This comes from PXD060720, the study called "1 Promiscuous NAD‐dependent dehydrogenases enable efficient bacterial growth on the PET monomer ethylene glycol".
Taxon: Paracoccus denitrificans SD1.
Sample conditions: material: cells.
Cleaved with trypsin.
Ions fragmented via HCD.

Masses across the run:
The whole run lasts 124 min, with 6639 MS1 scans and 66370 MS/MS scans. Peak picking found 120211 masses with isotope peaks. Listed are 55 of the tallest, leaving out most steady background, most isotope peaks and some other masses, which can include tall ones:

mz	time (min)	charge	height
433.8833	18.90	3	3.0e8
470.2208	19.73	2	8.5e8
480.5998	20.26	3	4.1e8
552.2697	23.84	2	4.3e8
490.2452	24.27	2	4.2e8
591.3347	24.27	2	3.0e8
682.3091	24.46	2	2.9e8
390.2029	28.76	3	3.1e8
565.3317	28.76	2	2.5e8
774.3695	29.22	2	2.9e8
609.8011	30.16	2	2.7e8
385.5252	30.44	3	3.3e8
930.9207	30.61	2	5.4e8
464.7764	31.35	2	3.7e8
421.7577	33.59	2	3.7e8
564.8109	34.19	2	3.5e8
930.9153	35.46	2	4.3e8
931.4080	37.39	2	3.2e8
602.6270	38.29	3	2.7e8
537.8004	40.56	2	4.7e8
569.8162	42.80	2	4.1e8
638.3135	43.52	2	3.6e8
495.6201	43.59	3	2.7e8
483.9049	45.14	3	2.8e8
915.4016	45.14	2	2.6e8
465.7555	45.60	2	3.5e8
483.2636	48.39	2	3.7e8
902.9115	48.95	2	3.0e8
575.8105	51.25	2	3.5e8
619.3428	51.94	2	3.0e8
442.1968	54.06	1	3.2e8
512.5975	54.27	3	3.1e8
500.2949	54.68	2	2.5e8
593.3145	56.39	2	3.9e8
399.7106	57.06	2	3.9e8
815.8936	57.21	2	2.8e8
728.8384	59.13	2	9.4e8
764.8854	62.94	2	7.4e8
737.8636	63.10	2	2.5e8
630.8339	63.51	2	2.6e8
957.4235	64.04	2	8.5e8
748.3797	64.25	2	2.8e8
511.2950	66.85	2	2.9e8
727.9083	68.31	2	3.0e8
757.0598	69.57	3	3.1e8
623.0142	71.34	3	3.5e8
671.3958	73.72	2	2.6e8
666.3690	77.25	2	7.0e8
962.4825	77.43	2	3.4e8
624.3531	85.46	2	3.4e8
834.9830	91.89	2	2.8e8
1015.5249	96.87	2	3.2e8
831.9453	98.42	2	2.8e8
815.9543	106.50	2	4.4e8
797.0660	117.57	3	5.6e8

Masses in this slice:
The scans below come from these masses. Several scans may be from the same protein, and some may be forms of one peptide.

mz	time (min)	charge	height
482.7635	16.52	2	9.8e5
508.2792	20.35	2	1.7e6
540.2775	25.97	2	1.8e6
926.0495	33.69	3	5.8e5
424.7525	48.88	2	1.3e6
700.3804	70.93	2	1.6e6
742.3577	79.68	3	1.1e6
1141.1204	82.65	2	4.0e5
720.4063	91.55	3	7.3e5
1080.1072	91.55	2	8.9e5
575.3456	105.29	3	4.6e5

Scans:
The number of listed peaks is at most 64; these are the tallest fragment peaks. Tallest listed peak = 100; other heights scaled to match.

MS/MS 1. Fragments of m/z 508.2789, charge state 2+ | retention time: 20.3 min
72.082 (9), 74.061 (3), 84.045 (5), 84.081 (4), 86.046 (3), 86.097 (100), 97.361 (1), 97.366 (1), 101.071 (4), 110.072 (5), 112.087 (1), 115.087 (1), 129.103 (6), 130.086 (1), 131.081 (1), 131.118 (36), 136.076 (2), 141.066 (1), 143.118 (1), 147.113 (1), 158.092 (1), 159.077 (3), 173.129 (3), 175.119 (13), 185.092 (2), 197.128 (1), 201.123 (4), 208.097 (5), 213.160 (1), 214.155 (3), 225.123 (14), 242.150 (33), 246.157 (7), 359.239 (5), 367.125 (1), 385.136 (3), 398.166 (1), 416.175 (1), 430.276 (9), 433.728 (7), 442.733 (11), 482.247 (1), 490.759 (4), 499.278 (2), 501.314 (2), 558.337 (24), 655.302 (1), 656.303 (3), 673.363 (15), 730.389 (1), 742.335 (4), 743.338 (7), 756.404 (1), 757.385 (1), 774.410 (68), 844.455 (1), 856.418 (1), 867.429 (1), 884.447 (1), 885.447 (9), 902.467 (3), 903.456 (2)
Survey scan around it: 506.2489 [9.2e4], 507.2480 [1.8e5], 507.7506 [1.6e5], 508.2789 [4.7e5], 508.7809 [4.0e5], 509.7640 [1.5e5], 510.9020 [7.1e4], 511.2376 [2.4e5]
Peptide candidates: {"LQTDGAAIAR": 0.99}
From: NAD(+) hydrolase PdTIR (Pden_0113, A1AY86)
Labelled peaks: y1 (175.119), y2 (246.157), y3 (359.239), y4 (430.276), y5 (501.314), y6 (558.337), y7 (673.363), y8 (774.410), y9 (902.467), b2 (242.150), y1-NH3 (158.092), y8-H2O (756.404), y8-NH3 (757.385), y9-NH3 (885.447), y9-H2O²⁺ (442.733), b2-NH3 (225.123), a2 (214.155), precursor-H2O²⁺ (499.278), imm(T) (74.061), imm(Q-NH3) (84.045), imm(L/I) (86.097), imm(Q) (101.071), imm(R-NH3) (112.087)

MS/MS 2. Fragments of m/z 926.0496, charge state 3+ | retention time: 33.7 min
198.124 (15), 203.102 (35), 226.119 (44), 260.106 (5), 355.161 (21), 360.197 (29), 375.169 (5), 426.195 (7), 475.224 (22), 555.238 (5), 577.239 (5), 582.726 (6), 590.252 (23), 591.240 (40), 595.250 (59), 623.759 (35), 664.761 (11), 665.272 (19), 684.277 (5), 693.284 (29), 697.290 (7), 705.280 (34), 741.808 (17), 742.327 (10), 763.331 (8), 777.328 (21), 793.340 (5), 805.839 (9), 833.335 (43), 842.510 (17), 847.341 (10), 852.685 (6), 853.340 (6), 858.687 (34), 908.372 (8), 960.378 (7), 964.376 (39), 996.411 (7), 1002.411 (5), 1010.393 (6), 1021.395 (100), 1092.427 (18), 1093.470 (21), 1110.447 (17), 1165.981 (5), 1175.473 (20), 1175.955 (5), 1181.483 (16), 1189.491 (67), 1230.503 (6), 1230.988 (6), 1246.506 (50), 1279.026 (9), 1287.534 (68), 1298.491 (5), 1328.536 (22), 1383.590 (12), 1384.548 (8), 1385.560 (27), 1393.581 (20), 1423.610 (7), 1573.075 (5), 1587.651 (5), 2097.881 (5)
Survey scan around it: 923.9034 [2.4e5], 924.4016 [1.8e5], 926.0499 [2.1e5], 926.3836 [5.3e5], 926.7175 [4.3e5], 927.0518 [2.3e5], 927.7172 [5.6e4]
Peptide candidates: {"TTPQEAETHDSGEFGPAGMQDDDGGRA": 0.99}
From: MscS Mechanosensitive ion channel (Pden_3862, A1B8T4)
Labelled peaks: y4 (360.197), y5 (475.224), y6 (590.252), y7 (705.280), y8 (833.335), y9 (964.376), y10 (1021.395), y11 (1092.427), y12 (1189.491), y12²⁺ (595.250), y13 (1246.506), y13²⁺ (623.759), y14 (1393.581), y14²⁺ (697.290), y20²⁺ (1010.393), y22²⁺ (1110.447), y25²⁺ (1287.534), y25³⁺ (858.687), b2 (203.102), b15 (1587.651), y25-NH3²⁺ (1279.026), int(PQ-CO) (198.124), int(PQ) (226.119), int(MQ) (260.106), int(PQE) (355.161), int(PQEA) (426.195), int(PQEAE) (555.238)

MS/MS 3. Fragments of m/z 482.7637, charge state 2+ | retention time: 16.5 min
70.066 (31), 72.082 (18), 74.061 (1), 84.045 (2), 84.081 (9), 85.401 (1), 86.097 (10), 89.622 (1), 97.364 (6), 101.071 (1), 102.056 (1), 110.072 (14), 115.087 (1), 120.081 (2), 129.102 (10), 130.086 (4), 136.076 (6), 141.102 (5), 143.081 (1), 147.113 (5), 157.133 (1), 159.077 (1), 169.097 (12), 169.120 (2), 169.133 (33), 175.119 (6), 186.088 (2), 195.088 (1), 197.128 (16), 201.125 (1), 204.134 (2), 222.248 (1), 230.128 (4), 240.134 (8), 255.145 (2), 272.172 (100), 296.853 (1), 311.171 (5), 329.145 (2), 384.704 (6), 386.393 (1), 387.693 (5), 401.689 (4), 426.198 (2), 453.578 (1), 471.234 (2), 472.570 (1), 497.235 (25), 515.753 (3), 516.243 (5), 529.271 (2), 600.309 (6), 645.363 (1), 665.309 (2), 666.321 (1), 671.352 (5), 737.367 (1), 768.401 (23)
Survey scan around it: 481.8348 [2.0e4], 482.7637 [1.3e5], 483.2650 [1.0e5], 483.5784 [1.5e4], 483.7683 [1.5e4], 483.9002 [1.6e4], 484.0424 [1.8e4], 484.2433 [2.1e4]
Peptide candidates: {"PVPAAAADPR": 0.99}
From: MscS Mechanosensitive ion channel (Pden_3862, A1B8T4)
Labelled peaks: y1 (175.119), y2 (272.172), y5 (529.271), y6 (600.309), y7 (671.352), y8 (768.401), y8²⁺ (384.704), b2 (197.128), y2-NH3 (255.145), a2 (169.133), int(AA-CO) (115.087), int(PA-CO) (141.102), int(AA) (143.081), int(PA) (169.097), int(PAA) (240.134), int(PAAA) (311.171), int(AAAD) (329.145), int(PAAAAD) (497.235), imm(P) (70.066), imm(V) (72.082)

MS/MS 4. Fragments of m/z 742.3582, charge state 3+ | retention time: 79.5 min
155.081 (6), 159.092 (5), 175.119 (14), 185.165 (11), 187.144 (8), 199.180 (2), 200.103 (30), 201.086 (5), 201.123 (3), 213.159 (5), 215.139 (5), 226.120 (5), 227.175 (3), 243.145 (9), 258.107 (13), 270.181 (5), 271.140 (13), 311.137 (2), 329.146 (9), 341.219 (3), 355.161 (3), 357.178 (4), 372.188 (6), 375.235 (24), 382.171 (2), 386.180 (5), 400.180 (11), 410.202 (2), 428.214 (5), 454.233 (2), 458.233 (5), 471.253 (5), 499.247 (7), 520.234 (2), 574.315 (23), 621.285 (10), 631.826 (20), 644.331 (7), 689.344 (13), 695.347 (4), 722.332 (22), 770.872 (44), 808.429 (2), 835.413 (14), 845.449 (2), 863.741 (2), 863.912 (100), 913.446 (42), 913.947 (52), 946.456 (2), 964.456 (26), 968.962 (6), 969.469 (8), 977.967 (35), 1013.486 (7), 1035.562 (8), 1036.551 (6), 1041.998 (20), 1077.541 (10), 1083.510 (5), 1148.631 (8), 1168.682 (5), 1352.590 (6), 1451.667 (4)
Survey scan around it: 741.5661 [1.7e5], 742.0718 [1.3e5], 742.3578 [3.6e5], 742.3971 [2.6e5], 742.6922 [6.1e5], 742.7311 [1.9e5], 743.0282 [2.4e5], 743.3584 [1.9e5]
Peptide candidates: {"AAGAEVWYDDFSLRPGDSLR": 0.99}
From: NAD(+) hydrolase PdTIR (Pden_0113, A1AY86)
Labelled peaks: y1 (175.119), y3 (375.235), y6 (644.331), y10²⁺ (574.315), y11²⁺ (631.826), y12²⁺ (689.344), y13²⁺ (770.872), y14²⁺ (863.912), y15²⁺ (913.446), y16²⁺ (977.967), y17²⁺ (1013.486), y18²⁺ (1041.998), b3 (200.103), b4 (271.140), b5 (400.180), b6 (499.247), y16-H2O²⁺ (968.962), b5-H2O (382.171), a4 (243.145), a5 (372.188), a6 (471.253), int(PG) (155.081), int(AE) (201.086), int(SL) (201.123), int(GAE) (258.107), int(AGAE) (329.146), int(GAEV) (357.178), imm(W) (159.092), y15²⁺+i (913.947), y16-H2O²⁺+i (969.469)

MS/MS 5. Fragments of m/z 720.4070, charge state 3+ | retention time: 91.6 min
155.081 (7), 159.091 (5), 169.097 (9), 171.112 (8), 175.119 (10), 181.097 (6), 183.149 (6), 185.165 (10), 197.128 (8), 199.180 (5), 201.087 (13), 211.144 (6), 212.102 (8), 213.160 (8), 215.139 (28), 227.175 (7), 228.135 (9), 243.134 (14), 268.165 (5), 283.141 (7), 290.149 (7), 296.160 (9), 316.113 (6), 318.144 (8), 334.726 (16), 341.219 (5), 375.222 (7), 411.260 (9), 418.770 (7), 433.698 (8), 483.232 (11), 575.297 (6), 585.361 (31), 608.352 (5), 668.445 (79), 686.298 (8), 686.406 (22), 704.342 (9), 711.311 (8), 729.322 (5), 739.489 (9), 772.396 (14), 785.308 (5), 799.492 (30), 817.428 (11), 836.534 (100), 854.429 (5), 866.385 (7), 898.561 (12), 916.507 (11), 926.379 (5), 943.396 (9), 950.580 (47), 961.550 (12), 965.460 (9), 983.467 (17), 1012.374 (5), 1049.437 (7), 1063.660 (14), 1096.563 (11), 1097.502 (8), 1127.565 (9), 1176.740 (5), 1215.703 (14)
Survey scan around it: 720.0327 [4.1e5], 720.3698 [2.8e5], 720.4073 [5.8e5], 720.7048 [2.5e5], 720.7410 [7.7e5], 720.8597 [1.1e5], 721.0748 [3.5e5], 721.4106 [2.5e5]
Peptide candidates: {"EIAEDQPTVLINPAPAVLLR": 0.90}
From: MscS Mechanosensitive ion channel (Pden_3862, A1B8T4)
Labelled peaks: y1 (175.119), y6 (668.445), y6²⁺ (334.726), y7 (739.489), y8 (836.534), y8²⁺ (418.770), y9 (950.580), y10 (1063.660), y11 (1176.740), b2 (243.134), b6 (686.298), b9 (983.467), b3-H2O (296.160), b8-H2O (866.385), b9-H2O (965.460), a2 (215.139), int(PA) (169.097), int(AV) (171.112), int(VL-CO) (185.165), int(LI-CO) (199.180), int(AE) (201.087), int(NP) (212.102), int(VL) (213.160), int(LI) (227.175), int(IN) (228.135), int(PAV) (268.165), int(NPA) (283.141), int(AED) (316.113), int(LIN) (341.219), int(PTVL) (411.260)

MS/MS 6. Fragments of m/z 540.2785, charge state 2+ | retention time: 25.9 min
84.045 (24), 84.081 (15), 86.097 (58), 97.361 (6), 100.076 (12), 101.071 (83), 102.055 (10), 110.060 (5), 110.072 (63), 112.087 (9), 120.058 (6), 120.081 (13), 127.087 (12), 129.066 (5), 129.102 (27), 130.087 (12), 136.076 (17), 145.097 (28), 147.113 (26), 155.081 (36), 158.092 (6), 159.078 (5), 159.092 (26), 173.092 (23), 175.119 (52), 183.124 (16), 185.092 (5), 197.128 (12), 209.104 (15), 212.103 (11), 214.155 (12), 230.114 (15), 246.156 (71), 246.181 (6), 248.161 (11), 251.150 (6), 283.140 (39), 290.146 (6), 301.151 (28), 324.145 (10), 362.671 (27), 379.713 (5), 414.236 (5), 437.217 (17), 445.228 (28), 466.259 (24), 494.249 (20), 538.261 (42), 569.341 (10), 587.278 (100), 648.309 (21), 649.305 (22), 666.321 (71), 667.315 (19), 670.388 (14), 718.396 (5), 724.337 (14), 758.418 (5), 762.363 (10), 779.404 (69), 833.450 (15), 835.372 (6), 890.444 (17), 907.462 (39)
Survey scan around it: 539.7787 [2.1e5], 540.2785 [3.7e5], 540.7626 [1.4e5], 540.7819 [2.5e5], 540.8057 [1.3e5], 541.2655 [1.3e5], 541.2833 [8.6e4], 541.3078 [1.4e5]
Peptide candidates: {"ATQIQTFDR": 0.99}
From: MscS Mechanosensitive ion channel (Pden_3862, A1B8T4)
Labelled peaks: y1 (175.119), y2 (290.146), y3 (437.217), y4 (538.261), y5 (666.321), y6 (779.404), y7 (907.462), b2 (173.092), b3 (301.151), b4 (414.236), y1-NH3 (158.092), y5-H2O (648.309), y7-NH3 (890.444), y7-H2O²⁺ (445.228), b2-H2O (155.081), b3-H2O (283.140), a2 (145.097), int(TQ-H2O) (212.103), int(TQ) (230.114), imm(Q-NH3) (84.045), imm(L/I) (86.097), imm(Q) (101.071), imm(R-NH3) (112.087), imm(F) (120.081)
Looks chimeric with: IGWHPEDAR, charge 2, m/z 540.76; its peaks: y2 (246.156), b4 (494.249), y5 (587.278), y6 (724.337), b7 (835.372)

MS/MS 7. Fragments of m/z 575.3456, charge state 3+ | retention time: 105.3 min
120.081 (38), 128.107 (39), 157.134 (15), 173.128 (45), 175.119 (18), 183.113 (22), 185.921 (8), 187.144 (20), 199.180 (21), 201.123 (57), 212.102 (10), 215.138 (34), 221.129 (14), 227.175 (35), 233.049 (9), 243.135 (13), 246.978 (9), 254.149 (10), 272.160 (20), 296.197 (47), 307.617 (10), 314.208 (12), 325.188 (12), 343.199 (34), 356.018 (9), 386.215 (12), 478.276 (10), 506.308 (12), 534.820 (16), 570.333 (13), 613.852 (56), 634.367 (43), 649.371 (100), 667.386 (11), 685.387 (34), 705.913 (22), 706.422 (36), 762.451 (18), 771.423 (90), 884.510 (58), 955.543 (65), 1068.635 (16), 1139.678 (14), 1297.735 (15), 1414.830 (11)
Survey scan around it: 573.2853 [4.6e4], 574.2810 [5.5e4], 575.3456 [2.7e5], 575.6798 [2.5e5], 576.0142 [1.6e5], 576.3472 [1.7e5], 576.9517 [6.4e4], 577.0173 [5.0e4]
Peptide candidates: {"VTLLASALALHQLFAR": 0.99}
From: MscS Mechanosensitive ion channel (Pden_3862, A1B8T4)
Labelled peaks: y1 (175.119), y4 (506.308), y5 (634.367), y6 (771.423), y6²⁺ (386.215), y7 (884.510), y8 (955.543), y8²⁺ (478.276), y9 (1068.635), y9²⁺ (534.820), y10 (1139.678), y10²⁺ (570.333), y11²⁺ (613.852), y12 (1297.735), y12²⁺ (649.371), y13²⁺ (705.913), y14²⁺ (762.451), b2 (201.123), b3 (314.208), b2-H2O (183.113), b3-H2O (296.197), a2 (173.128), int(TL-CO) (187.144), int(LL-CO) (199.180), int(TL) (215.138), int(LL) (227.175), int(LAS-H2O) (254.149), int(LAS) (272.160), int(LASA) (343.199), imm(F) (120.081)

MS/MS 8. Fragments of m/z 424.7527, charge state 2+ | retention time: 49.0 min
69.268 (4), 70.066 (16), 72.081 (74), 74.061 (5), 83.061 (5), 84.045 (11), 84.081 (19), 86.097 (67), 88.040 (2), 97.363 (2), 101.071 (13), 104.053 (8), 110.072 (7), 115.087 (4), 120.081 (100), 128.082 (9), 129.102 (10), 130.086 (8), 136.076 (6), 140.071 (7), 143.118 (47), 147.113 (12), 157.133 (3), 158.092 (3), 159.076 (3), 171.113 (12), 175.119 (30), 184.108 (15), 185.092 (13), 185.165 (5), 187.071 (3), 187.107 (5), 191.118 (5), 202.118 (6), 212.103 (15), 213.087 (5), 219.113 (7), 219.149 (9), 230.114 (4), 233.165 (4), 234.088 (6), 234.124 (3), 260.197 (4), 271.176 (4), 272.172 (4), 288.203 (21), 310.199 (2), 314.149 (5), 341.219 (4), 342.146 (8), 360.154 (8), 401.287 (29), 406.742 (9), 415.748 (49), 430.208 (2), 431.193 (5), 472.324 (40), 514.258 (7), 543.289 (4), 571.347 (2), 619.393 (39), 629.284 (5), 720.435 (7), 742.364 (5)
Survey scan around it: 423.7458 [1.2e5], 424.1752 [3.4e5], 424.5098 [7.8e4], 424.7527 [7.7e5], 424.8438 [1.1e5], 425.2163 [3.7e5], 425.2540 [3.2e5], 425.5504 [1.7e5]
Peptide candidates: {"QTFALIR": 0.99}
From: MscS Mechanosensitive ion channel (Pden_3862, A1B8T4)
Labelled peaks: y1 (175.119), y2 (288.203), y3 (401.287), y4 (472.324), y5 (619.393), y5²⁺ (310.199), y6 (720.435), b2 (230.114), y1-NH3 (158.092), y2-NH3 (271.176), b2-H2O (212.103), b2-NH3 (213.087), b3-NH3 (360.154), b4-H2O (430.208), b4-NH3 (431.193), b5-H2O (543.289), a1 (101.071), a2 (202.118), precursor-H2O²⁺ (415.748), int(FA-CO) (191.118), int(FA) (219.113), imm(T) (74.061), imm(Q-NH3) (84.045), imm(L/I) (86.097), imm(F) (120.081)

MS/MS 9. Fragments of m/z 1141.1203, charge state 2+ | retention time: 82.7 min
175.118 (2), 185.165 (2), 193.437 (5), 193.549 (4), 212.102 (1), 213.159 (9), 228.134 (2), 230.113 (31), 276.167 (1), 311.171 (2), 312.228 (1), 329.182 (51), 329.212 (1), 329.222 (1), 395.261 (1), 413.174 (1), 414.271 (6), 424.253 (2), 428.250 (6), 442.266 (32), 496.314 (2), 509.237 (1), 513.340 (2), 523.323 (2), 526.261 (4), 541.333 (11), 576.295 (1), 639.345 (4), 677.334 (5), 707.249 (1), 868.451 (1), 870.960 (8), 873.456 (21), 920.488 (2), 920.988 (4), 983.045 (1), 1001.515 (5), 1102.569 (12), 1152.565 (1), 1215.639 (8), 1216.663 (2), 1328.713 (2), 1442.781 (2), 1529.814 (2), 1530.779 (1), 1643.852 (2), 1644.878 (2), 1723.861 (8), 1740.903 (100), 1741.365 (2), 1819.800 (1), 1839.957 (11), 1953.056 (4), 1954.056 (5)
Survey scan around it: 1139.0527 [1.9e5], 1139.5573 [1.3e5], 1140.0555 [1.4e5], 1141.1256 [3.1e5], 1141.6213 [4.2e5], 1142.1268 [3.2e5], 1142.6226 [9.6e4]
Peptide candidates: {"TQVIVPNSNLITQPVTNWTR": 0.99}
From: MscS Mechanosensitive ion channel (Pden_3862, A1B8T4)
Labelled peaks: y1 (175.118), y2 (276.167), y4 (576.295), y5 (677.334), y7 (873.456), y8 (1001.515), y9 (1102.569), y10 (1215.639), y11 (1328.713), y12 (1442.781), y13 (1529.814), y14 (1643.852), y15 (1740.903), y15²⁺ (870.960), y16 (1839.957), y16²⁺ (920.488), y17 (1953.056), b2 (230.113), b3 (329.182), b4 (442.266), b5 (541.333), y15-NH3 (1723.861), b2-H2O (212.102), b3-H2O (311.171), b4-H2O (424.253), b5-H2O (523.323), a4 (414.271), a5 (513.340), int(VI-CO) (185.165), int(VI) (213.159), int(QV) (228.134), int(VIV) (312.228), int(PNSN) (413.174), int(SNLI) (428.250), int(PNSNL) (526.261), int(PNSNLI) (639.345), y16²⁺+i (920.988), y17+i (1954.056)

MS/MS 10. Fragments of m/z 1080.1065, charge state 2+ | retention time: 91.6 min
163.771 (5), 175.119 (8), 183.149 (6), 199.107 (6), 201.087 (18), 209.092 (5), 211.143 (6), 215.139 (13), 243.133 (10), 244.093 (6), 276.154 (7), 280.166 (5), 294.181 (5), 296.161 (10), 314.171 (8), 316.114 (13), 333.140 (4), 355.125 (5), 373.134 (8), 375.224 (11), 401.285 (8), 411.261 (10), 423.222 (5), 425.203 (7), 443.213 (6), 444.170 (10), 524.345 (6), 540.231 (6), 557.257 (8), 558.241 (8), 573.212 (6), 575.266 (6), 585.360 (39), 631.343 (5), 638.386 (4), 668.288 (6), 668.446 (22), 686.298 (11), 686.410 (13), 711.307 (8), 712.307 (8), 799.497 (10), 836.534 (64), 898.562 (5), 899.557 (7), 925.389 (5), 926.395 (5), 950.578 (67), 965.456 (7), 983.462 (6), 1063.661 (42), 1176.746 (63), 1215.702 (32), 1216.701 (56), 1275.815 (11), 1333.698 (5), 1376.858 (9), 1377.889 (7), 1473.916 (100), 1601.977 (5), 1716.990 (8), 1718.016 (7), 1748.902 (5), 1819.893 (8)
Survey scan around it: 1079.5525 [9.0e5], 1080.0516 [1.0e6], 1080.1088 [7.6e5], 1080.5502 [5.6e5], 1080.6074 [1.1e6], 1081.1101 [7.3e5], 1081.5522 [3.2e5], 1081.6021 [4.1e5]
Same neutral mass as scan 5, at another charge and at about the same time. The peaks in common include scan 5's b6, b9, y1, y6, y8, y9, y10 and y11.
Peptide candidates: {"EIAEDQPTVLINPAPAVLLR": 0.99}
From: MscS Mechanosensitive ion channel (Pden_3862, A1B8T4)
Labelled peaks: y1 (175.119), y3 (401.285), y6 (668.446), y8 (836.534), y9 (950.578), y10 (1063.661), y11 (1176.746), y12 (1275.815), y13 (1376.858), y14 (1473.916), y15 (1601.977), y16 (1716.990), b2 (243.133), b3 (314.171), b4 (443.213), b5 (558.241), b6 (686.298), b9 (983.462), b3-H2O (296.161), b4-H2O (425.203), b5-H2O (540.231), b6-H2O (668.288), b9-H2O (965.456), a2 (215.139), int(PT) (199.107), int(AE) (201.087), int(DQ) (244.093), int(AED) (316.114), int(EDQ-H2O) (355.125), int(EDQ) (373.134), int(PTVL) (411.261), int(AEDQ) (444.170), int(PTVLI) (524.345), int(PTVLIN) (638.386)

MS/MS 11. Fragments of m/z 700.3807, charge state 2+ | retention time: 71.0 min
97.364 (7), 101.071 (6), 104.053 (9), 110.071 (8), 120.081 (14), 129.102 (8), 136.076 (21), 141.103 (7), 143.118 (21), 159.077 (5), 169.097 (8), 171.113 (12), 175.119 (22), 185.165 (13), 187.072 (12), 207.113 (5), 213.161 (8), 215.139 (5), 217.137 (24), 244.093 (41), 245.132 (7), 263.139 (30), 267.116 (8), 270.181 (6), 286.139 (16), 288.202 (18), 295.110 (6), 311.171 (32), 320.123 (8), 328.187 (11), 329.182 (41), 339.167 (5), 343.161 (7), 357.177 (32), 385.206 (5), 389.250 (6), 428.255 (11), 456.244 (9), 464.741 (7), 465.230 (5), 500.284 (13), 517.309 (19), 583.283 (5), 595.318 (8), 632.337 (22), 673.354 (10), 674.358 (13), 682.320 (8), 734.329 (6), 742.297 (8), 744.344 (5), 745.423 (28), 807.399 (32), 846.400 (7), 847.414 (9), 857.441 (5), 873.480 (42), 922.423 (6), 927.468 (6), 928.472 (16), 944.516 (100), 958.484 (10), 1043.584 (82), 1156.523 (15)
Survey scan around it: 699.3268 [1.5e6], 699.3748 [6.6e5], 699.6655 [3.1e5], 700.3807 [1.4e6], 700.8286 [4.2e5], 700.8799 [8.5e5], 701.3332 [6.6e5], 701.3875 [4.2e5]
Peptide candidates: {"ADGIVAQIDQTLR": 0.99}
From: MscS Mechanosensitive ion channel (Pden_3862, A1B8T4)
Labelled peaks: y1 (175.119), y2 (288.202), y3 (389.250), y4 (517.309), y5 (632.337), y6 (745.423), y7 (873.480), y8 (944.516), y9 (1043.584), b2 (187.072), b3 (244.093), b4 (357.177), b5 (456.244), y4-NH3 (500.284), b4-H2O (339.167), a2 (159.077), a4 (329.182), int(GI-CO) (143.118), int(GI) (171.113), int(IV-CO) (185.165), int(IV) (213.161), int(TL) (215.139), int(GIV) (270.181), int(DGI) (286.139), int(DGIV) (385.206), imm(Q) (101.071)
Looks chimeric with: MLSFDPDGYSLR, charge 2, m/z 700.83; its peaks: b2 (245.132), y5 (595.318), y7 (807.399), y8 (922.423), y10 (1156.523)

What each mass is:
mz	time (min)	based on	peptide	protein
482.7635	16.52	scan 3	PVPAAAADPR	MscS Mechanosensitive ion channel (A1B8T4)
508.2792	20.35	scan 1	LQTDGAAIAR	Pden_0113
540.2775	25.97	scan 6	ATQIQTFDR	MscS Mechanosensitive ion channel (A1B8T4)
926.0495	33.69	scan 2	TTPQEAETHDSGEFGPAGMQDDDGGRA	MscS Mechanosensitive ion channel (A1B8T4)
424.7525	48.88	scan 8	QTFALIR	MscS Mechanosensitive ion channel (A1B8T4)
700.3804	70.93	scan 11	ADGIVAQIDQTLR	MscS Mechanosensitive ion channel (A1B8T4)
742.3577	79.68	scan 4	AAGAEVWYDDFSLRPGDSLR	Pden_0113
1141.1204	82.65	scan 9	TQVIVPNSNLITQPVTNWTR	MscS Mechanosensitive ion channel (A1B8T4)
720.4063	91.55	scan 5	EIAEDQPTVLINPAPAVLLR	MscS Mechanosensitive ion channel (A1B8T4)
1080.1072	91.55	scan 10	EIAEDQPTVLINPAPAVLLR	MscS Mechanosensitive ion channel (A1B8T4)
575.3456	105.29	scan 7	VTLLASALALHQLFAR	MscS Mechanosensitive ion channel (A1B8T4)

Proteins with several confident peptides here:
- Scans 1 and 4: 2 peptides of NAD(+) hydrolase PdTIR (Pden_0113, A1AY86). These scans cover residues 18-27 and 190-209 of its 299 residues.
- Scans 2, 3, 5, 6, 7, 8, 9, 10 and 11: 8 peptides of MscS Mechanosensitive ion channel (Pden_3862, A1B8T4). These scans cover residues 137-149, 152-158, 327-342, 650-678, 706-725, 793-802 and 804-830 of its 830 residues.